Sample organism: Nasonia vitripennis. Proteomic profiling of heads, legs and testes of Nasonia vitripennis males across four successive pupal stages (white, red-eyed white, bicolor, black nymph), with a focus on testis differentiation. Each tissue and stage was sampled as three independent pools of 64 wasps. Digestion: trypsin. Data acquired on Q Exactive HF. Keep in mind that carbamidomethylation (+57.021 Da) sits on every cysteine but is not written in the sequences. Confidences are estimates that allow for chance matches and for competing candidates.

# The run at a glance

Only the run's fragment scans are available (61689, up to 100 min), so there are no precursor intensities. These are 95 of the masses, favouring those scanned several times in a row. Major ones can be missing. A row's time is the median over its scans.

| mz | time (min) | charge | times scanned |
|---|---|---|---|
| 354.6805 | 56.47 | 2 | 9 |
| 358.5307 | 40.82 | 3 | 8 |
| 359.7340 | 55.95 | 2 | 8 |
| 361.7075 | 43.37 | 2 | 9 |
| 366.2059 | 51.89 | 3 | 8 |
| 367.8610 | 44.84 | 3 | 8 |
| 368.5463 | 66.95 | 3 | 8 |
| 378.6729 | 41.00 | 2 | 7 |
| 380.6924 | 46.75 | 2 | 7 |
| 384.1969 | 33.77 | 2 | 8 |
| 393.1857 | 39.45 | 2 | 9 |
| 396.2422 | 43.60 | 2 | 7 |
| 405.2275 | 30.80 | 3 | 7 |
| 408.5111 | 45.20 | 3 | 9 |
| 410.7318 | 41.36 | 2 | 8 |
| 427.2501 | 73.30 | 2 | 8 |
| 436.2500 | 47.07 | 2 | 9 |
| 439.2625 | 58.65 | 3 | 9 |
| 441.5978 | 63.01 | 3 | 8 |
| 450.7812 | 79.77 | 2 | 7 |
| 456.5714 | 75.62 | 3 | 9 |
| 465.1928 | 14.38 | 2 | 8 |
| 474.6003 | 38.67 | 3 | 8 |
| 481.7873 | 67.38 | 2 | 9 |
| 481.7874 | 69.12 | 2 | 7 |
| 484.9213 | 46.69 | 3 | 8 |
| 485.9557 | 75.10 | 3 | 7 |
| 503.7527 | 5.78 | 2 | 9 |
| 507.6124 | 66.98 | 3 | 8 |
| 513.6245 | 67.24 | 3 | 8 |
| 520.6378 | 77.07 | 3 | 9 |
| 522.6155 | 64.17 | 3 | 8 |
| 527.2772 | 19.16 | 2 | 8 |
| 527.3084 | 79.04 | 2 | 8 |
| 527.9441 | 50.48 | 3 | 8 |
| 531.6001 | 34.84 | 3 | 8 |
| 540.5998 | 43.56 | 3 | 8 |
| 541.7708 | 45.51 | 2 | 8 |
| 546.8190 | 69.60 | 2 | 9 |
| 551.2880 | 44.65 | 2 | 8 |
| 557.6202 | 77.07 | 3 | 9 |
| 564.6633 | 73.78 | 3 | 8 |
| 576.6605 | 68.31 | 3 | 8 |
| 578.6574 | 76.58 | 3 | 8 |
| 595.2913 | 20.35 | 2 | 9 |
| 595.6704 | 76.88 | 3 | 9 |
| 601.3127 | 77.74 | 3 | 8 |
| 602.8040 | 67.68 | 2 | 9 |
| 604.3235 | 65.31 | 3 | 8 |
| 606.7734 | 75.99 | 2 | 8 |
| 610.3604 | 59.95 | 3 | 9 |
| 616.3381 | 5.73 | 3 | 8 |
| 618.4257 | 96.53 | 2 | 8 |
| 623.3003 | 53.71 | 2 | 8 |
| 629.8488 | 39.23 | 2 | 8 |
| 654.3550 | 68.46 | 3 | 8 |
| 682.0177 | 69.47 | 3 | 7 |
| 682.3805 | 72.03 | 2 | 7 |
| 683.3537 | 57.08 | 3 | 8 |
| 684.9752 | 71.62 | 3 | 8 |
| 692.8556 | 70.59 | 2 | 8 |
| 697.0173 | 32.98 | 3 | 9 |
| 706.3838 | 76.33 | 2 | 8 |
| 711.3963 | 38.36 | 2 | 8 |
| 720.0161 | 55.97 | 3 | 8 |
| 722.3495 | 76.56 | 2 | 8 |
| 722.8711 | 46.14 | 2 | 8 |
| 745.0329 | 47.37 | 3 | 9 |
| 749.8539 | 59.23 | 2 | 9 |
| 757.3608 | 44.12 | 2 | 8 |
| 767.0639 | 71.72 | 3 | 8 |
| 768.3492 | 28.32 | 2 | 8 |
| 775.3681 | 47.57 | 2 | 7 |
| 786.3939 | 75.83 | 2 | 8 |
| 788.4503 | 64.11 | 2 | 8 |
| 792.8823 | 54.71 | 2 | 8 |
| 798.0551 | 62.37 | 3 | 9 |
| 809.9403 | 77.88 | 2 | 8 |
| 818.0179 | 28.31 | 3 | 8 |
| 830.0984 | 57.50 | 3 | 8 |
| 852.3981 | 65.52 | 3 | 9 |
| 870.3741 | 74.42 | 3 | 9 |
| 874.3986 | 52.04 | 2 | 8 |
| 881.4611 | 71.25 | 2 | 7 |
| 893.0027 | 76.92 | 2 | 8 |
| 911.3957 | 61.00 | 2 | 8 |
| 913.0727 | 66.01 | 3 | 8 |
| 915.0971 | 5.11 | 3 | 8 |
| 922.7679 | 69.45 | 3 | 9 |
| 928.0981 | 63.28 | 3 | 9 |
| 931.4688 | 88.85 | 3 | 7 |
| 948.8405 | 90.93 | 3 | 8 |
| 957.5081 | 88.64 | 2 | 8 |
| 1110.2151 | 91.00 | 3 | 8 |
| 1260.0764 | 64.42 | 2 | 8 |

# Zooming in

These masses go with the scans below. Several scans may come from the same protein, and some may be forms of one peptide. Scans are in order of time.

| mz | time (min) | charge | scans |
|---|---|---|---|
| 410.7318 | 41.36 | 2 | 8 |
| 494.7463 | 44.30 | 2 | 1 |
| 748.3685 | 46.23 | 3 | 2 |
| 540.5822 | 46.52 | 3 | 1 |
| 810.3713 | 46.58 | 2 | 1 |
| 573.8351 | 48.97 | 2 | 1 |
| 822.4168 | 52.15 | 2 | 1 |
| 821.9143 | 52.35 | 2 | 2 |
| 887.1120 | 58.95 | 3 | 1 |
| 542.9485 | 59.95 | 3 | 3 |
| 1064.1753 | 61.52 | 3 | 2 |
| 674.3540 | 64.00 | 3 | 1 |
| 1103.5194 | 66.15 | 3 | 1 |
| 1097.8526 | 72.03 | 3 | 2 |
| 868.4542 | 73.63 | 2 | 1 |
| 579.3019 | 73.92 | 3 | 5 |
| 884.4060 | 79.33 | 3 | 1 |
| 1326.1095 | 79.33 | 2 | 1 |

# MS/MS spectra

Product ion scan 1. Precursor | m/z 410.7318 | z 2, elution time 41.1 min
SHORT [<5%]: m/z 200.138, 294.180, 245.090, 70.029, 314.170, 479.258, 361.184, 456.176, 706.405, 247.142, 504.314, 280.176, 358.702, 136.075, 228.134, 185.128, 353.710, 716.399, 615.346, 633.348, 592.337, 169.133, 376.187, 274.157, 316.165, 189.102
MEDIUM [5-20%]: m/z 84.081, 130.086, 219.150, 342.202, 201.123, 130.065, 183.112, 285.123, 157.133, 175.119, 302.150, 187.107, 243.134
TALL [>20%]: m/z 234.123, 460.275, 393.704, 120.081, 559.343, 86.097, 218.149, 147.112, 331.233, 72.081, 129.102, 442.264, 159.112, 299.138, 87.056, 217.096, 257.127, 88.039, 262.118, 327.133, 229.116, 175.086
Marked peaks: [(147.112, "y1 +K"), (218.149, "y2 +A"), (331.233, "y3 +L"), (460.275, "y4 +E"), (559.343, "y5 +V"), (280.176, "y5 2+"), (706.405, "y6 +F"), (353.710, "y6 2+"), (262.118, "b2 +NF"), (361.184, "b3 +V"), (129.102, "y1-H2O"), (130.086, "y1-NH3"), (200.138, "y2-H2O"), (201.123, "y2-NH3"), (442.264, "y4-H2O"), (245.090, "b2-NH3"), (87.056, "a1"), (234.123, "a2"), (157.133, "int(LA-CO)"), (185.128, "int(LA)"), (219.150, "int(FV-CO)"), (229.116, "int(VE)"), (243.134, "int(EL)"), (247.142, "int(FV)"), (314.170, "int(ELA)"), (342.202, "int(VEL)"), (376.187, "int(FVE)"), (72.081, "Imm-V"), (84.081, "Imm-K-NH3"), (86.097, "Imm-L/I"), (120.081, "Imm-F")]
Rank 1: NFVELAK (99%)

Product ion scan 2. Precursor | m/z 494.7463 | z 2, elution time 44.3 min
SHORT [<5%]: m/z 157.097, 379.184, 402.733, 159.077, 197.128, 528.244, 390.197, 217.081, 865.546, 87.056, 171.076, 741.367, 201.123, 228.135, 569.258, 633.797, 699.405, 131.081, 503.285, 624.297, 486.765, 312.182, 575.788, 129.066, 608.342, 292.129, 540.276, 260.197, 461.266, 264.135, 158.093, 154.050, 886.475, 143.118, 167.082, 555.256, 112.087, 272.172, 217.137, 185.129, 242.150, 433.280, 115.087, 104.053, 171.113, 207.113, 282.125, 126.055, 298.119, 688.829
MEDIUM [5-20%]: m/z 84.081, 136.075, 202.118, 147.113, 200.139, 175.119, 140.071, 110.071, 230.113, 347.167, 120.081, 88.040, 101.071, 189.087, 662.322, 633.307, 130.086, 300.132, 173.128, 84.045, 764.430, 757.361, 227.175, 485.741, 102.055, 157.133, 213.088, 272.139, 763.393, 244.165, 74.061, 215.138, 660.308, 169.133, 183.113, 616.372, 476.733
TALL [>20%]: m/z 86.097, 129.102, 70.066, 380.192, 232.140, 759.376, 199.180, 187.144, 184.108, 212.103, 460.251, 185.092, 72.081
Marked peaks: [(175.119, "y1 +R"), (232.140, "y2 +G"), (347.167, "y3 +D"), (460.251, "y4 +L"), (662.322, "y5 +W[Oxidation]"), (759.376, "y6 +P"), (380.192, "y6 2+"), (230.113, "b2 +QT"), (158.093, "y1-NH3"), (741.367, "y6-H2O"), (212.103, "b2-H2O"), (213.088, "b2-NH3"), (101.071, "a1"), (202.118, "a2"), (485.741, "prec-H2O 2+"), (272.139, "int(PW[Oxidation]-CO)"), (300.132, "int(PW[Oxidation])"), (528.244, "int(PW[Oxidation]LD)"), (70.066, "Imm-P"), (74.061, "Imm-T"), (84.045, "Imm-Q-NH3"), (86.097, "Imm-L/I"), (88.040, "Imm-D"), (112.087, "Imm-R-NH3")]
Rank 1: QTPW[Oxidation]LDGR (75%)

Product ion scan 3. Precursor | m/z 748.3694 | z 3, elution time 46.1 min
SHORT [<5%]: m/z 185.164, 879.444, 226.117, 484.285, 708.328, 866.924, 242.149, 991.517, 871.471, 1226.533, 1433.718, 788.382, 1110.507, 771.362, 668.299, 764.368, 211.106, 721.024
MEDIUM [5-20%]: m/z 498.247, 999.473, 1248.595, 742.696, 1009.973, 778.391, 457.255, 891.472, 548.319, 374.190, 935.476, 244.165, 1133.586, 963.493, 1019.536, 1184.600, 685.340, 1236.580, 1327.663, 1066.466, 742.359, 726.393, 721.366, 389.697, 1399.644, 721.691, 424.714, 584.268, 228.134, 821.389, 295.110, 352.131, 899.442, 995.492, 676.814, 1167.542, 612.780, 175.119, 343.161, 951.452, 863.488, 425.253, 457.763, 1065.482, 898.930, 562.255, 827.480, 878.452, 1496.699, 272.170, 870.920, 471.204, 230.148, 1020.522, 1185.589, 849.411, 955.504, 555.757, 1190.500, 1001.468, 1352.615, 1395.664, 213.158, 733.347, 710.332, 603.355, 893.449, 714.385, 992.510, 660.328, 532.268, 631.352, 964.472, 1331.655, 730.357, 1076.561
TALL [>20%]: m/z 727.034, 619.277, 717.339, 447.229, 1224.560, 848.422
Marked peaks: [(175.119, "y1 +R"), (447.229, "y5"), (562.255, "y6 +D"), (619.277, "y7 +G"), (374.190, "y8 2+ +K"), (848.422, "y9 +T"), (424.714, "y9 2+"), (995.492, "y10 +F"), (498.247, "y10 2+"), (1110.507, "y11 +D"), (555.757, "y11 2+"), (1167.542, "y12 +G"), (584.268, "y12 2+"), (1224.560, "y13 +G"), (612.780, "y13 2+"), (1352.615, "y14 +Q"), (676.814, "y14 2+"), (733.347, "y15 2+ +I"), (213.158, "b2 +VI"), (484.285, "b4 +RD"), (631.352, "b5 +F"), (778.391, "b6 +M[Oxidation]"), (389.697, "b6 2+"), (891.472, "b7 +I"), (1019.536, "b8 +Q"), (1076.561, "b9 +G"), (1133.586, "b10 +G"), (1248.595, "b11 +D"), (1395.664, "b12 +F"), (1496.699, "b13 +T"), (898.930, "b16 2+ +KGD"), (730.357, "y8-NH3"), (668.299, "y14-NH3 2+"), (827.480, "b7-CH4SO"), (1184.600, "b11-CH4SO"), (185.164, "a2"), (603.355, "a5"), (727.034, "prec-CH4SO 3+"), (742.359, "prec-H2O 3+"), (742.696, "prec-NH3 3+"), (230.148, "int(TK)"), (242.149, "int(IQ)"), (295.110, "int(FM[Oxidation])")]
Rank 1: VIRDFM[Oxidation]IQGGDFTKGDGTGGR (99%)
Likely also present: VQDYVNKYGLDYQQAQGEK, charge 3, m/z 749.36; its peaks: b2 228.134, b3 343.161, y5 532.268, y6 660.328, y7 788.382, y8 951.452, y11 1236.580, y12 1399.644

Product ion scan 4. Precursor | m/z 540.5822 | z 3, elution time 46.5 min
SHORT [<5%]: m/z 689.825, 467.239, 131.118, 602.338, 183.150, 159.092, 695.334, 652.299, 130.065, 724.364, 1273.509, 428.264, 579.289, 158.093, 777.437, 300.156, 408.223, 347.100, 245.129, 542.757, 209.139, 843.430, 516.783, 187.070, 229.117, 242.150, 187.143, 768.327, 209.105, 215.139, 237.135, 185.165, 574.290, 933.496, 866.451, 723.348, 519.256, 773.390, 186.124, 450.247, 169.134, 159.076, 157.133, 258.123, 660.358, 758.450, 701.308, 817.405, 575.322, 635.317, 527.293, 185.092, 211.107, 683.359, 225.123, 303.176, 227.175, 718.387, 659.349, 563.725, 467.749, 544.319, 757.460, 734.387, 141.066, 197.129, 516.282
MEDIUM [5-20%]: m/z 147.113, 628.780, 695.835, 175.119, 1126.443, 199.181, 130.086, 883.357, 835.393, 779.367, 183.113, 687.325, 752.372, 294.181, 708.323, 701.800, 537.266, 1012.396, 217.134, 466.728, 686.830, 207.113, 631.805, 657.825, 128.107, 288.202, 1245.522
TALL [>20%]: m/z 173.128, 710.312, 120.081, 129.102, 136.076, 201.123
Marked peaks: [(147.113, "y1 +K"), (294.181, "y2 +F"), (408.223, "y3 +N"), (537.266, "y4 +E"), (652.299, "y5 +D"), (542.757, "y8 2+ +RFE"), (628.780, "y10 2+ +GD"), (710.312, "y11 2+ +Y"), (201.123, "b2 +SI"), (129.102, "y1-H2O"), (130.086, "y1-NH3"), (519.256, "y4-H2O"), (701.308, "y11-H2O 2+"), (701.800, "y11-NH3 2+"), (183.113, "b2-H2O"), (173.128, "a2"), (120.081, "Imm-F"), (136.076, "Imm-Y")]
Rank 1: SIYGDRFEDENFK (99%)

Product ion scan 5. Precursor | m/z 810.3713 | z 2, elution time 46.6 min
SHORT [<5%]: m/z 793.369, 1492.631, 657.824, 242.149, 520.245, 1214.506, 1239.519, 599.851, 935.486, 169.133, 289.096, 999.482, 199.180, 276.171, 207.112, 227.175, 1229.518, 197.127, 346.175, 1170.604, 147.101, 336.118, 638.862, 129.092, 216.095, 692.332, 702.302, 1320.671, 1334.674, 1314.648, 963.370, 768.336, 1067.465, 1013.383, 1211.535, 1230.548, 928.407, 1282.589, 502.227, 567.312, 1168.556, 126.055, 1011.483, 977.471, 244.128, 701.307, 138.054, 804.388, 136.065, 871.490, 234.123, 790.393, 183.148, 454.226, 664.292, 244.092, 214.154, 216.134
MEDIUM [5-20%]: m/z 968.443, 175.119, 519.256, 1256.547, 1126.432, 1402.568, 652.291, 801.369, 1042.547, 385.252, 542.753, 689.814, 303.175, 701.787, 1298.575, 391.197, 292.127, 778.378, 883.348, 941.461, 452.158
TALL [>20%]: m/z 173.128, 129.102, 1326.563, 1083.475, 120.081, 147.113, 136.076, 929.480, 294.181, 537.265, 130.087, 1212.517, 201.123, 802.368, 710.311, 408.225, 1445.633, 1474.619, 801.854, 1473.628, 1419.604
Same neutral mass as scan 4, at another charge and at about the same time. Recurring here: scan 4's b2, y1, y2, y3, y4, y5, y8 2+ and y11 2+.
Marked peaks: [(147.113, "y1 +K"), (294.181, "y2 +F"), (408.225, "y3 +N"), (537.265, "y4 +E"), (652.291, "y5 +D"), (928.407, "y7 +FE"), (542.753, "y8 2+ +R"), (1256.547, "y10 +GD"), (1419.604, "y11 +Y"), (710.311, "y11 2+"), (201.123, "b2 +SI"), (692.332, "b6"), (968.443, "b8 +FE"), (1083.475, "b9 +D"), (1212.517, "b10 +E"), (1326.563, "b11 +N"), (1473.628, "b12 +F"), (129.102, "y1-H2O"), (130.087, "y1-NH3"), (276.171, "y2-H2O"), (391.197, "y3-NH3"), (519.256, "y4-H2O"), (520.245, "y4-NH3"), (1067.465, "y8-NH3"), (1239.519, "y10-NH3"), (701.307, "y11-H2O 2+"), (346.175, "b3-H2O"), (173.128, "a2"), (1445.633, "a12"), (801.369, "prec-H2O 2+"), (801.854, "prec-NH3 2+"), (244.092, "int(EN)"), (336.118, "int(YGD)"), (120.081, "Imm-F"), (136.076, "Imm-Y"), (1474.619, "b12 M+1")]
Rank 1: SIYGDRFEDENFK (99%)

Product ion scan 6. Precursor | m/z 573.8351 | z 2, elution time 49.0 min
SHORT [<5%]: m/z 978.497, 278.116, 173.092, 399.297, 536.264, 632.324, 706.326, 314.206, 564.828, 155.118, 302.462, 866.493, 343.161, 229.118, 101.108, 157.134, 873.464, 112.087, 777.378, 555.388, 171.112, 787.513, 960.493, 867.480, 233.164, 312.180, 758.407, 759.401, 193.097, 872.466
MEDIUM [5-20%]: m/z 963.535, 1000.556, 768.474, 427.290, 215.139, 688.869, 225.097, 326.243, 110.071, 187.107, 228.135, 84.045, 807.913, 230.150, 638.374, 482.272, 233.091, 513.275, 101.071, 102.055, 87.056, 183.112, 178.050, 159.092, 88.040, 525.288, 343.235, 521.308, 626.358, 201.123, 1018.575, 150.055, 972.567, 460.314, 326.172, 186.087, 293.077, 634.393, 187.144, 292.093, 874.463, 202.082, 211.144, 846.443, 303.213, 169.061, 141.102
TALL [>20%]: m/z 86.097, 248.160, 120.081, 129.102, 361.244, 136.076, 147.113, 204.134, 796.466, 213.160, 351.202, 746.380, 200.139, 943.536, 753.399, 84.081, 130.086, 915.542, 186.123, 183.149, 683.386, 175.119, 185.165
Marked peaks: [(147.113, "y1 +K"), (204.134, "y2 +G"), (351.202, "y3 +F"), (521.308, "y5 +GL"), (634.393, "y6 +I"), (513.275, "b5"), (626.358, "b6 +I"), (683.386, "b7 +G"), (796.466, "b8 +L"), (943.536, "b9 +F"), (1000.556, "b10 +G"), (129.102, "y1-H2O"), (130.086, "y1-NH3"), (186.123, "y2-H2O"), (187.107, "y2-NH3"), (101.071, "a2"), (768.474, "a8"), (915.542, "a9"), (972.567, "a10"), (564.828, "prec-H2O 2+"), (84.045, "Imm-E-H2O"), (84.081, "Imm-K-NH3"), (86.097, "Imm-L/I"), (101.108, "Imm-K"), (102.055, "Imm-E"), (112.087, "Imm-R-NH3"), (120.081, "Imm-F")]
Rank 1: AGRVEIGLFGK (99%)

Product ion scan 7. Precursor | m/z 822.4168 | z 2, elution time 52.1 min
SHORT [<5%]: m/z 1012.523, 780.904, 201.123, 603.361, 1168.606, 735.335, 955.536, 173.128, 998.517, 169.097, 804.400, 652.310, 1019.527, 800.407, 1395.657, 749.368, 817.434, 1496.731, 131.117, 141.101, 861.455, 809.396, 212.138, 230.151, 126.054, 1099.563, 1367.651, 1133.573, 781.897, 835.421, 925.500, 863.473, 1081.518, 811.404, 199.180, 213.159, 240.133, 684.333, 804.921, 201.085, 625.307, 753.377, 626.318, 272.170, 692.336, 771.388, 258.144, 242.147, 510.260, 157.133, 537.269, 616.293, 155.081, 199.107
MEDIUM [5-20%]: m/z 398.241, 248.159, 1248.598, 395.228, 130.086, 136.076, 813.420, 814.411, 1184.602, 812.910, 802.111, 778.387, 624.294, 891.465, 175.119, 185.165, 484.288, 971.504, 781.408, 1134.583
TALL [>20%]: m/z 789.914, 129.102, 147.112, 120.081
Marked peaks: [(147.112, "y1 +K"), (248.159, "y2 +T"), (395.228, "y3 +F"), (510.260, "y4 +D"), (624.294, "y6 +GG"), (213.159, "b2 +VI"), (484.288, "b4 +RD"), (778.387, "b6 +FM[Oxidation]"), (891.465, "b7 +I"), (1019.527, "b8 +Q"), (1133.573, "b10 +GG"), (1248.598, "b11 +D"), (1395.657, "b12 +F"), (1496.731, "b13 +T"), (129.102, "y1-H2O"), (130.086, "y1-NH3"), (230.151, "y2-H2O"), (735.335, "y7-NH3"), (955.536, "b8-CH4SO"), (1184.602, "b11-CH4SO"), (616.293, "b11-NH3 2+"), (185.165, "a2"), (863.473, "a7"), (789.914, "prec-CH4SO 2+"), (812.910, "prec-H2O 2+"), (120.081, "Imm-F"), (1134.583, "b10 M+1")]
Rank 1: VIRDFM[Oxidation]IQGGDFTK at M+1 (99%)

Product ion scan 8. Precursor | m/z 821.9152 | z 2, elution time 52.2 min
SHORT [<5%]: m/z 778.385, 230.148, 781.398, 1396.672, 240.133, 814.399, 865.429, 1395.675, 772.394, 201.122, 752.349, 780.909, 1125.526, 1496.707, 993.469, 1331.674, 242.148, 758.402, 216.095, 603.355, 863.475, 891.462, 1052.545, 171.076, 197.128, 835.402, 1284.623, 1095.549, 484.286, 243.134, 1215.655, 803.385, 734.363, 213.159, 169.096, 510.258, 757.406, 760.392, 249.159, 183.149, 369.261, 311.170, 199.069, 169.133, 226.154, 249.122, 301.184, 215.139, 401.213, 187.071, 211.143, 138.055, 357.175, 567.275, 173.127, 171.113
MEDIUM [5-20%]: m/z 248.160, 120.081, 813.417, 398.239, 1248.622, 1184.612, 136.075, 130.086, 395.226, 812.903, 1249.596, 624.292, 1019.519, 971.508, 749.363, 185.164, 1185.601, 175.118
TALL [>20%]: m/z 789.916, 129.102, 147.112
Relative to scan 3, the neutral mass is about 600.27 Da lighter. The peaks in common include that scan's b2, b4, b6, b7, b8, b11, b12 and b13. Shifted by that mass: that scan's y10 to 395.226 (y3 here), y12 to 567.275 (y5 here), y13 to 624.292 (y6 here), y14 to 752.349 (y7 here).
Marked peaks: [(147.112, "y1 +K"), (248.160, "y2 +T"), (395.226, "y3 +F"), (510.258, "y4 +D"), (567.275, "y5 +G"), (624.292, "y6 +G"), (752.349, "y7 +Q"), (865.429, "y8 +I"), (772.394, "y13 2+"), (213.159, "b2 +VI"), (369.261, "b3 +R"), (484.286, "b4 +D"), (778.385, "b6 +FM[Oxidation]"), (891.462, "b7 +I"), (1019.519, "b8 +Q"), (1248.622, "b11 +GGD"), (1395.675, "b12 +F"), (1496.707, "b13 +T"), (129.102, "y1-H2O"), (130.086, "y1-NH3"), (230.148, "y2-H2O"), (1095.549, "y10-CH4SO"), (760.392, "b6-H2O"), (1331.674, "b12-CH4SO"), (185.164, "a2"), (863.475, "a7"), (789.916, "prec-CH4SO 2+"), (812.903, "prec-H2O 2+"), (813.417, "prec-NH3 2+"), (120.081, "Imm-F"), (1396.672, "b12 M+1")]
Rank 1: VIRDFM[Oxidation]IQGGDFTK (99%)

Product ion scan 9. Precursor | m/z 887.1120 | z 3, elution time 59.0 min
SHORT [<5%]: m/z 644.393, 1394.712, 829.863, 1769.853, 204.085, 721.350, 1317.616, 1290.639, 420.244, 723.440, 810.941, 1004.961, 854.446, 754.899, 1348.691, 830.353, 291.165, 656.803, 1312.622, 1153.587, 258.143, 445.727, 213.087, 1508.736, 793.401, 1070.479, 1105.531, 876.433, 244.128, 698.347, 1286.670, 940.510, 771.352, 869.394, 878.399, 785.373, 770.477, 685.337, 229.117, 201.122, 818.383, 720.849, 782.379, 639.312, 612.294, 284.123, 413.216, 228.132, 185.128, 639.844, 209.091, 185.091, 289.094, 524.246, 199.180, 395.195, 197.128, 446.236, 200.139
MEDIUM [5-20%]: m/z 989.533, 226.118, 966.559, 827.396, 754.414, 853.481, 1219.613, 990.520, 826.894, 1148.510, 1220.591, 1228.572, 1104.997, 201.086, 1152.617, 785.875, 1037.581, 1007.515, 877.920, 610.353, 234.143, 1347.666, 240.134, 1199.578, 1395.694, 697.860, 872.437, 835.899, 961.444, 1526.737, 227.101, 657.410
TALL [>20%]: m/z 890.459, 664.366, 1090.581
Marked peaks: [(234.143, "y2 +SK"), (420.244, "y4 +SV"), (664.366, "y6 +PF"), (793.401, "y7 +E"), (890.459, "y8 +P"), (445.727, "y8 2+"), (989.533, "y9 +V"), (1090.581, "y10 +T"), (1219.613, "y11 +E"), (1290.639, "y12 +A"), (1347.666, "y13 +G"), (244.128, "b2 +DK"), (754.414, "b7"), (853.481, "b8 +V"), (966.559, "b9 +I"), (1037.581, "b10 +A"), (1152.617, "b11 +D"), (1312.622, "b12 +C"), (685.337, "b13 2+ +G"), (720.849, "b14 2+ +A"), (785.373, "b15 2+ +E"), (835.899, "b16 2+ +T"), (1769.853, "b17 +V"), (872.437, "y8-H2O"), (1199.578, "y23-H2O 2+"), (226.118, "b2-H2O"), (227.101, "b2-NH3"), (395.195, "b4-NH3"), (826.894, "b16-H2O 2+"), (827.396, "b16-NH3 2+"), (876.433, "b17-H2O 2+"), (185.128, "int(IA)"), (197.128, "int(VP)"), (200.139, "int(AK)"), (201.086, "int(AE)"), (201.122, "int(TV)"), (289.094, "int(CGA)"), (610.353, "int(PAKDVV)"), (721.350, "b14 2+ M+1")]
Rank 1: DKPAKDVVIADCGAETVPEPFSVSK (99%)

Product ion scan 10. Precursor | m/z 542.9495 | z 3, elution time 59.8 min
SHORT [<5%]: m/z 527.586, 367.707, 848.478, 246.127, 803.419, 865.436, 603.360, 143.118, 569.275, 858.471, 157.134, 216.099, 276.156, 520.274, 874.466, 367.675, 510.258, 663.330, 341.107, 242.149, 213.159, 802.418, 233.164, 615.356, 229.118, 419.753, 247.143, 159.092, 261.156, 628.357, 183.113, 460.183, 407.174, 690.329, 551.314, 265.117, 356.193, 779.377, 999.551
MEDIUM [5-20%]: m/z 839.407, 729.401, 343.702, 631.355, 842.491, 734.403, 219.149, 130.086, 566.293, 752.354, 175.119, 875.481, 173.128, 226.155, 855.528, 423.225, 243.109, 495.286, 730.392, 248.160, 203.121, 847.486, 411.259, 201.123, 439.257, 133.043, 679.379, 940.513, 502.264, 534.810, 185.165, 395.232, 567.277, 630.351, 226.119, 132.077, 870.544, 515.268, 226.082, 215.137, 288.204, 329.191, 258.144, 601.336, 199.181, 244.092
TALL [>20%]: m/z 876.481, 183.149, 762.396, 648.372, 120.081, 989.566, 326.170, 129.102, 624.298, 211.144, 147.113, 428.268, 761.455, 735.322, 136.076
Against scan 8, the neutral mass is about 15.99 Da lighter. The peaks in common include scan 8's y1, y2, y3, y4, y5, y6, y7 and y8. Moved by the same mass: that scan's b6 to 762.396, b7 to 875.481.
Marked peaks: [(147.113, "y1 +K"), (248.160, "y2 +T"), (395.232, "y3 +F"), (510.258, "y4 +D"), (567.277, "y5 +G"), (624.298, "y6 +G"), (752.354, "y7 +Q"), (865.436, "y8 +I"), (213.159, "b2 +VI"), (631.355, "b5 +RDF"), (762.396, "b6 +M"), (875.481, "b7 +I"), (129.102, "y1-H2O"), (130.086, "y1-NH3"), (367.675, "y7-H2O 2+"), (185.165, "a2"), (603.360, "a5"), (734.403, "a6"), (847.486, "a7"), (120.081, "Imm-F")]
Rank 1: VIRDFMIQGGDFTK (99%)
Likely also present: NQITLWGPR, charge 2, m/z 542.80; its peaks: y1 175.119, b2 243.109, y3 329.191, b3 356.193, y4 515.268, y5 628.357, y6 729.401, y7 842.491

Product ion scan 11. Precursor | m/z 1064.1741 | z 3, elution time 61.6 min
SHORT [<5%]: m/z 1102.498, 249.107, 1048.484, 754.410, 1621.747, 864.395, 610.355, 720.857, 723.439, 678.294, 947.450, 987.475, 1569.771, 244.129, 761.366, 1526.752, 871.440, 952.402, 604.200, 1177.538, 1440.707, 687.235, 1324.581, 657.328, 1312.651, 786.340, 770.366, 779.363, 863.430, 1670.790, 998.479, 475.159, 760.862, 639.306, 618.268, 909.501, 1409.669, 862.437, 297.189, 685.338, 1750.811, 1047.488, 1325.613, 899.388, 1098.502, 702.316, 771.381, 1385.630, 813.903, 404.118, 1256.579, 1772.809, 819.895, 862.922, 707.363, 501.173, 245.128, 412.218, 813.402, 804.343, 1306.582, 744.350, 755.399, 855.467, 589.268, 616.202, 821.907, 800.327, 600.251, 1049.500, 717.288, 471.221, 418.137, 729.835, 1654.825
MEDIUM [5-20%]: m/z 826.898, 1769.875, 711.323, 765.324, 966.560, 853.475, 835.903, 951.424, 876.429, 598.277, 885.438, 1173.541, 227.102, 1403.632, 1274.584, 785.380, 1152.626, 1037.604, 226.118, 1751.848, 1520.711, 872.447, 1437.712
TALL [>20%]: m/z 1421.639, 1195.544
Against scan 9, the neutral mass is about 531.19 Da heavier. Recurring here: scan 9's b10, b11, b12, b13 2+, b14 2+, b15 2+, b16 2+ and b17. Moved by the same mass: scan 9's y2 to 765.324 (y7 here), y4 to 951.424 (y9 here), y6 to 1195.544 (y11 here), y7 to 1324.581 (y12 here), y8 to 1421.639 (y13 here).
Marked peaks: [(249.107, "y2 +TE"), (678.294, "y6"), (765.324, "y7 +S"), (864.395, "y8 +V"), (951.424, "y9 +S"), (1098.502, "y10 +F"), (1195.544, "y11 +P"), (598.277, "y11 2+"), (1324.581, "y12 +E"), (1421.639, "y13 +P"), (711.323, "y13 2+"), (1520.711, "y14 +V"), (760.862, "y14 2+"), (1621.747, "y15 +T"), (1750.811, "y16 +E"), (244.129, "b2 +DK"), (412.218, "b4 +PA"), (754.410, "b7 +KDV"), (853.475, "b8 +V"), (966.560, "b9 +I"), (1037.604, "b10 +A"), (1152.626, "b11 +D"), (1312.651, "b12 +C"), (685.338, "b13 2+ +G"), (1440.707, "b14 +A"), (720.857, "b14 2+"), (1569.771, "b15 +E"), (785.380, "b15 2+"), (1670.790, "b16 +T"), (835.903, "b16 2+"), (1769.875, "b17 +V"), (885.438, "b17 2+"), (998.479, "b19 2+ +PE"), (1177.538, "y11-H2O"), (589.268, "y11-H2O 2+"), (1306.582, "y12-H2O"), (1403.632, "y13-H2O"), (702.316, "y13-H2O 2+"), (226.118, "b2-H2O"), (227.102, "b2-NH3"), (826.898, "b16-H2O 2+"), (1751.848, "b17-H2O"), (876.429, "b17-H2O 2+"), (245.128, "int(PF)"), (297.189, "int(KPA)"), (418.137, "int(CGAE)"), (471.221, "int(PEPF)"), (610.355, "int(PAKDVV)"), (761.366, "y14 2+ M+1")]
Rank 1: DKPAKDVVIADCGAETVPEPFSVSKDDATE (99%)

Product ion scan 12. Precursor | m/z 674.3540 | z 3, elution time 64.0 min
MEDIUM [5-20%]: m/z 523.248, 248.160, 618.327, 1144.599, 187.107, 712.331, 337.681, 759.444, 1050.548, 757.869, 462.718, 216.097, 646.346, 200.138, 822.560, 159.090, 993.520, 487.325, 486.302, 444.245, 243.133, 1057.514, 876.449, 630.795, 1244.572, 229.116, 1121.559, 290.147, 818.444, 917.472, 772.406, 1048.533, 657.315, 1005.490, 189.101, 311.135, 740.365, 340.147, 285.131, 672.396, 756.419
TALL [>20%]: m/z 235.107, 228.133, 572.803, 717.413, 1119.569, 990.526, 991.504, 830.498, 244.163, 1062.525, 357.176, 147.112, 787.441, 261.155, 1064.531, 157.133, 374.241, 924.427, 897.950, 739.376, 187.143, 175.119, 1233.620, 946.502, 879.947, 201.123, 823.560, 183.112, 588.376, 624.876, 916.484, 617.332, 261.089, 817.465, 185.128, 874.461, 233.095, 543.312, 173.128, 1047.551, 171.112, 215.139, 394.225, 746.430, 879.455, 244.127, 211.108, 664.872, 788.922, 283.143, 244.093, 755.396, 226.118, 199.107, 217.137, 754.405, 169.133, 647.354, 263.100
Marked peaks: [(175.119, "y1 +R"), (617.332, "y6"), (337.681, "y7 2+ +G"), (787.441, "y8 +I"), (394.225, "y8 2+"), (916.484, "y9 +E"), (1144.599, "y11 +DI"), (572.803, "y11 2+"), (646.346, "y12 2+ +F"), (739.376, "y13 2+ +W"), (788.922, "y14 2+ +V"), (201.123, "b2 +VT"), (444.245, "b4 +DK"), (543.312, "b5 +V"), (876.449, "b7 +WF"), (991.504, "b8 +D"), (1233.620, "b10 +IE"), (183.112, "b2-H2O"), (173.128, "a2"), (228.133, "int(IGG)"), (244.093, "int(GGE)"), (357.176, "int(EIGG)"), (159.090, "Imm-W")]
Rank 1: VTDKVWFDIEIGGEKAGR at M+1 (99%)

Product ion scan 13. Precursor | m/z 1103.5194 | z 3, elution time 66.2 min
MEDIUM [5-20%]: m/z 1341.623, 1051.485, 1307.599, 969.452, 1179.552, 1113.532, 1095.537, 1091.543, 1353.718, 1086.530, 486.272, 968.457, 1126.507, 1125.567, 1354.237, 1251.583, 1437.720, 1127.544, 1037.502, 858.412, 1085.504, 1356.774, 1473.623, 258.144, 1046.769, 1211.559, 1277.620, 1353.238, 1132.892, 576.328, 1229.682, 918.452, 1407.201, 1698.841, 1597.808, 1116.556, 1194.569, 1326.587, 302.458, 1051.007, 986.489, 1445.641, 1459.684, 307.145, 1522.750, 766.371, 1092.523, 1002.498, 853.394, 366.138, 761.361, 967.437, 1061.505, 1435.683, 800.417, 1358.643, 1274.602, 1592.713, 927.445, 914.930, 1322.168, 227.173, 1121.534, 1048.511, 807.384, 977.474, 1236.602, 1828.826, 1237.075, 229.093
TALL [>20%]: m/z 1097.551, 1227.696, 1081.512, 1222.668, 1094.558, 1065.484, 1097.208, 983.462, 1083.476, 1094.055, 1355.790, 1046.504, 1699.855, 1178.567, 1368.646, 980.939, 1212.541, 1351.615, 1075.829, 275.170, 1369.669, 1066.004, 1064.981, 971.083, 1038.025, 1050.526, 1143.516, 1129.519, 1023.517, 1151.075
Marked peaks: [(275.170, "y3 +AGK"), (1121.534, "y11"), (1178.567, "y12 +G"), (1341.623, "y13 +Y"), (1592.713, "y15 +NH"), (853.394, "y16 2+ +L"), (968.457, "b8"), (1083.476, "b9 +D"), (1212.541, "b10 +E"), (1473.623, "b12 +NF"), (1828.826, "b15 +KLN"), (914.930, "b15 2+"), (983.462, "b16 2+ +H"), (1064.981, "b17 2+ +Y"), (1459.684, "b25 2+"), (258.144, "y3-NH3"), (1277.620, "y13-CH4SO"), (1065.484, "b9-H2O"), (1081.512, "prec-CH4SO 3+"), (969.452, "b8 M+1")]
Rank 1: SIYGDRFEDENFKLNHYGAGWLSM[Oxidation]ANAGK at M+2 (70%); else SIYGDRFEDENFKLNHYGAGW[Oxidation]LSMANAGK at M+2 (20%)

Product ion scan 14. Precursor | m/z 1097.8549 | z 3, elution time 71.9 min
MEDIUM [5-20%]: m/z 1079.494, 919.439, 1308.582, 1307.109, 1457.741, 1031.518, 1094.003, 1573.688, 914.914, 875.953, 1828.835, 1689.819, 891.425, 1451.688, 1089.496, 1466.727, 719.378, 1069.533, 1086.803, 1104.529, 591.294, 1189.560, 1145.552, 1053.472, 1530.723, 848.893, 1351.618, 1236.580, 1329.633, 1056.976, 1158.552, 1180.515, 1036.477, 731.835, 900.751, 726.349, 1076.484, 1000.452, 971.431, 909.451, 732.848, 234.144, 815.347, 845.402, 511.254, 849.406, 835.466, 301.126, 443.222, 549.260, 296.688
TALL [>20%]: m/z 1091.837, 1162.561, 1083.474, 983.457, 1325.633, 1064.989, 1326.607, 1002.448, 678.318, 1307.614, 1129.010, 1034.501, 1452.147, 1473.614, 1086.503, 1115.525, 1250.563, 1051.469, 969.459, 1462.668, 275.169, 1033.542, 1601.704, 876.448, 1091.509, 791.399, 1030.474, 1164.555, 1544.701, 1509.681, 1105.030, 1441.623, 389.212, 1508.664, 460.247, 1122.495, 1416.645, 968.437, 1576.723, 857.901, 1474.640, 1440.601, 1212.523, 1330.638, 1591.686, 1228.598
Marked peaks: [(275.169, "y3 +AGK"), (389.212, "y4 +N"), (460.247, "y5 +A"), (591.294, "y6 +M"), (678.318, "y7 +S"), (791.399, "y8 +L"), (1034.501, "y10 +GW"), (1162.561, "y12 +GA"), (1325.633, "y13 +Y"), (1462.668, "y14 +H"), (731.835, "y14 2+"), (1576.723, "y15 +N"), (1689.819, "y16 +L"), (845.402, "y16 2+"), (909.451, "y17 2+ +K"), (1104.529, "y20 2+ +ENF"), (968.437, "b8"), (1083.474, "b9 +D"), (1212.523, "b10 +E"), (1473.614, "b12 +NF"), (1601.704, "b13 +K"), (857.901, "b14 2+ +L"), (1828.835, "b15 +N"), (914.914, "b15 2+"), (983.457, "b16 2+ +H"), (1064.989, "b17 2+ +Y"), (1129.010, "b19 2+ +GA"), (1250.563, "b21 2+ +GW"), (1307.109, "b22 2+ +L"), (1508.664, "b26 2+"), (443.222, "y5-NH3"), (1145.552, "y12-NH3"), (1307.614, "y13-H2O"), (1308.582, "y13-NH3"), (848.893, "b14-H2O 2+"), (849.406, "b14-NH3 2+"), (1091.509, "prec-H2O 3+"), (1091.837, "prec-NH3 3+"), (301.126, "int(HY)"), (1105.030, "y20 2+ M+1")]
Rank 1: SIYGDRFEDENFKLNHYGAGWLSMANAGK at M+1 (99%)

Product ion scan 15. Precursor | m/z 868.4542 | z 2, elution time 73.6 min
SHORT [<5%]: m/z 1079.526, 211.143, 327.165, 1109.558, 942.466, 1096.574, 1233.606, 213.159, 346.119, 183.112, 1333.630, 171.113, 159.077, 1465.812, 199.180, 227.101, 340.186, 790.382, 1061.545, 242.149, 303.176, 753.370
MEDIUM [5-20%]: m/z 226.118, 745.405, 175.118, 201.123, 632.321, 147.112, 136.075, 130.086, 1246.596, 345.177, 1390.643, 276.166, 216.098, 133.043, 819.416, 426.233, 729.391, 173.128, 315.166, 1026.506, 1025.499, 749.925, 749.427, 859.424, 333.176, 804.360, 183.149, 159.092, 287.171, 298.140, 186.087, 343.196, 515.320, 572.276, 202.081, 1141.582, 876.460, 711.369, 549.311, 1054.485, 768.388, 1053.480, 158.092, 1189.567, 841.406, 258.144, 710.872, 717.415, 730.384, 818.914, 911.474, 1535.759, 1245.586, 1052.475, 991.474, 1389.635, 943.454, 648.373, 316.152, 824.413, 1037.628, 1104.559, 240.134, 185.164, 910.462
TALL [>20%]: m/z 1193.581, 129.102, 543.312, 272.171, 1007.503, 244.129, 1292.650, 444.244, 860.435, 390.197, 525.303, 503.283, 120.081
Marked peaks: [(147.112, "y1 +K"), (333.176, "y3 +GE"), (390.197, "y4 +G"), (503.283, "y5 +I"), (632.321, "y6 +E"), (745.405, "y7 +I"), (860.435, "y8 +D"), (1007.503, "y9 +F"), (1193.581, "y10 +W"), (1292.650, "y11 +V"), (710.872, "y12 2+ +K"), (1535.759, "y13 +D"), (768.388, "y13 2+"), (818.914, "y14 2+ +T"), (201.123, "b2 +VT"), (316.152, "b3 +D"), (444.244, "b4 +K"), (543.312, "b5 +V"), (729.391, "b6 +W"), (876.460, "b7 +F"), (1104.559, "b9 +DI"), (1233.606, "b10 +E"), (129.102, "y1-H2O"), (130.086, "y1-NH3"), (258.144, "y2-H2O"), (315.166, "y3-H2O"), (183.112, "b2-H2O"), (298.140, "b3-H2O"), (426.233, "b4-H2O"), (525.303, "b5-H2O"), (859.424, "b7-NH3"), (173.128, "a2"), (515.320, "a5"), (171.113, "int(IG)"), (244.129, "int(DK)"), (327.165, "int(TDK-H2O)"), (343.196, "int(DKV)"), (345.177, "int(TDK)"), (120.081, "Imm-F"), (159.092, "Imm-W"), (711.369, "y12 2+ M+1"), (819.416, "y14 2+ M+1")]
Rank 1: VTDKVWFDIEIGGEK (90%)

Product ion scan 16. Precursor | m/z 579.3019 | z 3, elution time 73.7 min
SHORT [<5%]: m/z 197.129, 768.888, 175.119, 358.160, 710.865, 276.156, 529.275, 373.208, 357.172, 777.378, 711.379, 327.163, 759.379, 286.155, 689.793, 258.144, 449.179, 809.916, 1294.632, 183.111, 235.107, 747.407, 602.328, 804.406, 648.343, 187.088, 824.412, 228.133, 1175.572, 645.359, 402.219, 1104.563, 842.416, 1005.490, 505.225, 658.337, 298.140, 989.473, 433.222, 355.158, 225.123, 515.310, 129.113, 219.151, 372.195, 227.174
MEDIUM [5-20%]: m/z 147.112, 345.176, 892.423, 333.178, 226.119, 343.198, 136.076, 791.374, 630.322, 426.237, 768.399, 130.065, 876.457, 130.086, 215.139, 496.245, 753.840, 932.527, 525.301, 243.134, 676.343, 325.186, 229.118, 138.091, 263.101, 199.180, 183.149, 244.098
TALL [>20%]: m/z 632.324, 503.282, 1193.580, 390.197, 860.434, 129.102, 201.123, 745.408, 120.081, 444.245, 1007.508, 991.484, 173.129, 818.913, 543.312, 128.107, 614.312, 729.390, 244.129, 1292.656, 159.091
The same neutral mass as scan 15, at another charge and at about the same time. Shared peaks include that scan's y7, y8, y9, y10, y11, y12 2+, y13 2+ and y14 2+.
Marked peaks: [(147.112, "y1 +K"), (276.156, "y2 +E"), (333.178, "y3 +G"), (390.197, "y4 +G"), (503.282, "y5 +I"), (632.324, "y6 +E"), (745.408, "y7 +I"), (373.208, "y7 2+"), (860.434, "y8 +D"), (1007.508, "y9 +F"), (1193.580, "y10 +W"), (1292.656, "y11 +V"), (710.865, "y12 2+ +K"), (768.399, "y13 2+ +D"), (818.913, "y14 2+ +T"), (201.123, "b2 +VT"), (444.245, "b4 +DK"), (543.312, "b5 +V"), (729.390, "b6 +W"), (876.457, "b7 +F"), (991.484, "b8 +D"), (496.245, "b8 2+"), (1104.563, "b9 +I"), (129.102, "y1-H2O"), (130.086, "y1-NH3"), (258.144, "y2-H2O"), (187.088, "y4-NH3 2+"), (614.312, "y6-H2O"), (842.416, "y8-H2O"), (1175.572, "y10-H2O"), (759.379, "y13-H2O 2+"), (809.916, "y14-H2O 2+"), (183.111, "b2-H2O"), (298.140, "b3-H2O"), (426.237, "b4-H2O"), (525.301, "b5-H2O"), (711.379, "b6-H2O"), (173.129, "a2"), (215.139, "int(IE-CO)"), (225.123, "int(IE-H2O)"), (228.133, "int(IGG)"), (229.118, "int(DI)"), (235.107, "int(FD-CO)"), (243.134, "int(IE)"), (244.129, "int(DK)"), (263.101, "int(FD)"), (286.155, "int(VW)"), (327.163, "int(TDK-H2O)"), (343.198, "int(DKV)"), (345.176, "int(TDK)"), (358.160, "int(DIE)"), (433.222, "int(VWF)"), (449.179, "int(WFD)"), (505.225, "int(FDIE)"), (529.275, "int(DKVW)"), (120.081, "Imm-F"), (159.091, "Imm-W")]
Rank 1: VTDKVWFDIEIGGEK (99%)

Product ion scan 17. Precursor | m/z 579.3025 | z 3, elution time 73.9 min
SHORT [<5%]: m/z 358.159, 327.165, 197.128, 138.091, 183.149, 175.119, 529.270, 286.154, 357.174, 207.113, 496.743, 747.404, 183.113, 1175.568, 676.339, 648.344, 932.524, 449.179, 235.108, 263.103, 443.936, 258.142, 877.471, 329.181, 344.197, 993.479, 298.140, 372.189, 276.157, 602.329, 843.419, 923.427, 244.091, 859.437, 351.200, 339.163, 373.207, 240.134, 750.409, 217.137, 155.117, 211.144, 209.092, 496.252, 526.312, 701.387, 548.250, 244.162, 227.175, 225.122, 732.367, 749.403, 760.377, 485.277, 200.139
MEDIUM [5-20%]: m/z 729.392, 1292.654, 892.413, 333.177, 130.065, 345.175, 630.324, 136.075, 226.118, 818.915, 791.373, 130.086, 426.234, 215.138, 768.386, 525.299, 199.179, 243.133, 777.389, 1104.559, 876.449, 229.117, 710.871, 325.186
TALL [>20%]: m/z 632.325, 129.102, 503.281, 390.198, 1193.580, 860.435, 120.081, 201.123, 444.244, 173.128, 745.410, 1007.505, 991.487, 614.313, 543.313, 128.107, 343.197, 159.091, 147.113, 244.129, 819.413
Same precursor as scan 16 and at about the same time. Recurring here: that scan's y7 2+, y8, y9, y10, y11, y12 2+, y13 2+ and y14 2+.
Marked peaks: [(147.113, "y1 +K"), (276.157, "y2 +E"), (333.177, "y3 +G"), (390.198, "y4 +G"), (503.281, "y5 +I"), (632.325, "y6 +E"), (745.410, "y7 +I"), (373.207, "y7 2+"), (860.435, "y8 +D"), (1007.505, "y9 +F"), (1193.580, "y10 +W"), (1292.654, "y11 +V"), (710.871, "y12 2+ +K"), (768.386, "y13 2+ +D"), (818.915, "y14 2+ +T"), (201.123, "b2 +VT"), (444.244, "b4 +DK"), (543.313, "b5 +V"), (729.392, "b6 +W"), (991.487, "b8 +FD"), (496.252, "b8 2+"), (1104.559, "b9 +I"), (129.102, "y1-H2O"), (130.086, "y1-NH3"), (258.142, "y2-H2O"), (372.189, "y4-H2O"), (485.277, "y5-H2O"), (614.313, "y6-H2O"), (1175.568, "y10-H2O"), (183.113, "b2-H2O"), (298.140, "b3-H2O"), (426.234, "b4-H2O"), (525.299, "b5-H2O"), (859.437, "b7-NH3"), (173.128, "a2"), (215.138, "int(IE-CO)"), (225.122, "int(IE-H2O)"), (229.117, "int(DI)"), (235.108, "int(FD-CO)"), (243.133, "int(IE)"), (244.091, "int(GGE)"), (244.129, "int(DK)"), (263.103, "int(FD)"), (286.154, "int(VW)"), (327.165, "int(TDK-H2O)"), (343.197, "int(DKV)"), (345.175, "int(TDK)"), (357.174, "int(EIGG)"), (358.159, "int(DIE)"), (449.179, "int(WFD)"), (548.250, "int(VWFD)"), (120.081, "Imm-F"), (159.091, "Imm-W"), (819.413, "y14 2+ M+1")]
Rank 1: VTDKVWFDIEIGGEK (99%)

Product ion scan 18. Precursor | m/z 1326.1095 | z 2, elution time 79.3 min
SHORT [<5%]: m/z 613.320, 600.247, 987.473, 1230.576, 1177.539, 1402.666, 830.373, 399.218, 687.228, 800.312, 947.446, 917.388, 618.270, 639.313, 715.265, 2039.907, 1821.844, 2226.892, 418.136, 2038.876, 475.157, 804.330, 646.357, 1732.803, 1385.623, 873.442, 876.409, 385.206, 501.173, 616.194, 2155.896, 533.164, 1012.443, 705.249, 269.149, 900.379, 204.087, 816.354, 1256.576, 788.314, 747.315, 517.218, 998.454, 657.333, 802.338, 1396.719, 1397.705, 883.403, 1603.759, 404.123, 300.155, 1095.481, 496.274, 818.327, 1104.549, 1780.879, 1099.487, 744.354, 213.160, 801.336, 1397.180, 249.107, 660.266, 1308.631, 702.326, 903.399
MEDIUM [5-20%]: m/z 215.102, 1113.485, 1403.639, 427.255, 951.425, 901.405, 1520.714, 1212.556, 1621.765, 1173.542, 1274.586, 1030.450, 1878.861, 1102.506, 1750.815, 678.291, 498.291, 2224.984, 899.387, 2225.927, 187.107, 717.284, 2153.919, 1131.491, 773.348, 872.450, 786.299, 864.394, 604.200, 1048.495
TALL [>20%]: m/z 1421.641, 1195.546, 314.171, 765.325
Relative to scan 11, this peptide measures about 539.30 Da lighter. Recurring here: that scan's y7, y8, y9, y11, y13, y14, y15 and y16. Shifted by that mass: that scan's b8 to 314.171 (b3 here), b9 to 427.255 (b4 here), b11 to 613.320 (b6 here), b12 to 773.348 (b7 here), b14 to 901.405 (b9 here).
Marked peaks: [(249.107, "y2 +TE"), (678.291, "y6"), (765.325, "y7 +S"), (864.394, "y8 +V"), (951.425, "y9 +S"), (1195.546, "y11 +PF"), (1421.641, "y13 +PE"), (1520.714, "y14 +V"), (1621.765, "y15 +T"), (1750.815, "y16 +E"), (1821.844, "y17 +A"), (1878.861, "y18 +G"), (2038.876, "y19 +C"), (2153.919, "y20 +D"), (2224.984, "y21 +A"), (215.102, "b2 +DV"), (314.171, "b3 +V"), (427.255, "b4 +I"), (498.291, "b5 +A"), (613.320, "b6 +D"), (773.348, "b7 +C"), (830.373, "b8 +G"), (901.405, "b9 +A"), (1030.450, "b10 +E"), (1131.491, "b11 +T"), (1230.576, "b12 +V"), (747.315, "y7-H2O"), (1177.539, "y11-H2O"), (1403.639, "y13-H2O"), (702.326, "y13-H2O 2+"), (1603.759, "y15-H2O"), (1732.803, "y16-H2O"), (883.403, "b9-H2O"), (1012.443, "b10-H2O"), (1113.485, "b11-H2O"), (1212.556, "b12-H2O"), (187.107, "a2"), (213.160, "int(VI)"), (300.155, "int(IAD)"), (404.123, "int(ADCG)"), (418.136, "int(CGAE)"), (646.357, "int(PFSVSK)")]
Rank 1: DVVIADCGAETVPEPFSVSKDDATE (99%)

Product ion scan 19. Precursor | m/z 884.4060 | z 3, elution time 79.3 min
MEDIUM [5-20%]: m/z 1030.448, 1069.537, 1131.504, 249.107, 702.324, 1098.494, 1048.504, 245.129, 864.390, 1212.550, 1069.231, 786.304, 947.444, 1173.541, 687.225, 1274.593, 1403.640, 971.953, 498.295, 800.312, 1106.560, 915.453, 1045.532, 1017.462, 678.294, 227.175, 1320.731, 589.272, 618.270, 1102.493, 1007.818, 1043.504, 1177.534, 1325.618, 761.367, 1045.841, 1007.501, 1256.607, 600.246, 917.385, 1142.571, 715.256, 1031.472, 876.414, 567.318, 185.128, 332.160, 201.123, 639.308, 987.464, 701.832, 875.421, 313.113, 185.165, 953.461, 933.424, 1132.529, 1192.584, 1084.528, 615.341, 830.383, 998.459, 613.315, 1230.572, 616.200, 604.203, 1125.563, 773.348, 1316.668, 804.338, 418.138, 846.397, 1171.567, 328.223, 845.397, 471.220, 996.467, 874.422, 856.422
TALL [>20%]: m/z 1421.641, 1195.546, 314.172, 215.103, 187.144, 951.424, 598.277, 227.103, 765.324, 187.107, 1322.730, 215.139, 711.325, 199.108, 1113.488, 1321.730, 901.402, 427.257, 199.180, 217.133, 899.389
Same neutral mass as scan 18, in a different charge state and at about the same time. The peaks in common include that scan's b12, y2, y6, y7, y8, y9, y11 and y13.
Marked peaks: [(249.107, "y2 +TE"), (678.294, "y6"), (765.324, "y7 +S"), (864.390, "y8 +V"), (951.424, "y9 +S"), (1098.494, "y10 +F"), (1195.546, "y11 +P"), (598.277, "y11 2+"), (1421.641, "y13 +PE"), (711.325, "y13 2+"), (215.103, "b2 +DV"), (314.172, "b3 +V"), (427.257, "b4 +I"), (498.295, "b5 +A"), (613.315, "b6 +D"), (773.348, "b7 +C"), (830.383, "b8 +G"), (901.402, "b9 +A"), (1030.448, "b10 +E"), (1131.504, "b11 +T"), (1230.572, "b12 +V"), (933.424, "y9-H2O"), (1177.534, "y11-H2O"), (589.272, "y11-H2O 2+"), (1403.640, "y13-H2O"), (702.324, "y13-H2O 2+"), (1113.488, "b11-H2O"), (1212.550, "b12-H2O"), (187.107, "a2"), (185.128, "int(IA)"), (199.108, "int(PE-CO)"), (201.123, "int(TV)"), (217.133, "int(PF-CO)"), (227.103, "int(PE)"), (245.129, "int(PF)"), (332.160, "int(PFS)"), (418.138, "int(CGAE)"), (471.220, "int(PEPF)")]
Rank 1: DVVIADCGAETVPEPFSVSKDDATE (99%)

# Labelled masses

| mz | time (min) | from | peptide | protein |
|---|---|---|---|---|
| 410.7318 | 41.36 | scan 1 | NFVELAK | Peptidyl-prolyl cis-trans isomerase (A0A7M7GIP1) |
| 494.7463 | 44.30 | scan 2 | QTPW[Oxidation]LDGR (uncertain) | Peptidyl-prolyl cis-trans isomerase (A0A7M7GIP1), if the peptide is right |
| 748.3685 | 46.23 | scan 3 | VIRDFM[Oxidation]IQGGDFTKGDGTGGR | Peptidyl-prolyl cis-trans isomerase (A0A7M7GIP1) |
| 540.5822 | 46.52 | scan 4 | SIYGDRFEDENFK | Peptidyl-prolyl cis-trans isomerase (A0A7M7GIP1) |
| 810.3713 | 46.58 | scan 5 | SIYGDRFEDENFK | Peptidyl-prolyl cis-trans isomerase (A0A7M7GIP1) |
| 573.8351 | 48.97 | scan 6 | AGRVEIGLFGK | Peptidyl-prolyl cis-trans isomerase (A0A7M7GIP1) |
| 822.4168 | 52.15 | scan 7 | VIRDFM[Oxidation]IQGGDFTK at M+1 | Peptidyl-prolyl cis-trans isomerase (A0A7M7GIP1) |
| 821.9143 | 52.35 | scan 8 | VIRDFM[Oxidation]IQGGDFTK | Peptidyl-prolyl cis-trans isomerase (A0A7M7GIP1) |
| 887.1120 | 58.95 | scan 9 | DKPAKDVVIADCGAETVPEPFSVSK | Peptidyl-prolyl cis-trans isomerase (A0A7M7GIP1) |
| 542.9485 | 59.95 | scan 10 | VIRDFMIQGGDFTK | Peptidyl-prolyl cis-trans isomerase (A0A7M7GIP1) |
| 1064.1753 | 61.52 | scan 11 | DKPAKDVVIADCGAETVPEPFSVSKDDATE | Peptidyl-prolyl cis-trans isomerase (A0A7M7GIP1) |
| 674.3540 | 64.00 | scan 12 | VTDKVWFDIEIGGEKAGR at M+1 | Peptidyl-prolyl cis-trans isomerase (A0A7M7GIP1) |
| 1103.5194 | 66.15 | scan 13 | SIYGDRFEDENFKLNHYGAGWLSM[Oxidation]ANAGK at M+2 (site uncertain) | Peptidyl-prolyl cis-trans isomerase (A0A7M7GIP1) |
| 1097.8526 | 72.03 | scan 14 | SIYGDRFEDENFKLNHYGAGWLSMANAGK at M+1 | Peptidyl-prolyl cis-trans isomerase (A0A7M7GIP1) |
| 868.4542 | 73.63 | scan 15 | VTDKVWFDIEIGGEK | Peptidyl-prolyl cis-trans isomerase (A0A7M7GIP1) |
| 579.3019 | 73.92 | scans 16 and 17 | VTDKVWFDIEIGGEK | Peptidyl-prolyl cis-trans isomerase (A0A7M7GIP1) |
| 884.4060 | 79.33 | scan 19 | DVVIADCGAETVPEPFSVSKDDATE | Peptidyl-prolyl cis-trans isomerase (A0A7M7GIP1) |
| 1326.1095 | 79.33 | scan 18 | DVVIADCGAETVPEPFSVSKDDATE | Peptidyl-prolyl cis-trans isomerase (A0A7M7GIP1) |

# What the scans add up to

- Scans 1, 3, 4, 5, 6, 7, 8, 9, 10, 11, 12, 13, 14, 15, 16, 17, 18 and 19: 11 peptides of Peptidyl-prolyl cis-trans isomerase (A0A7M7GIP1). These scans cover residues 30-55, 63-69, 84-133 and 179-208 of its 208 residues. Scan 2 may belong here too.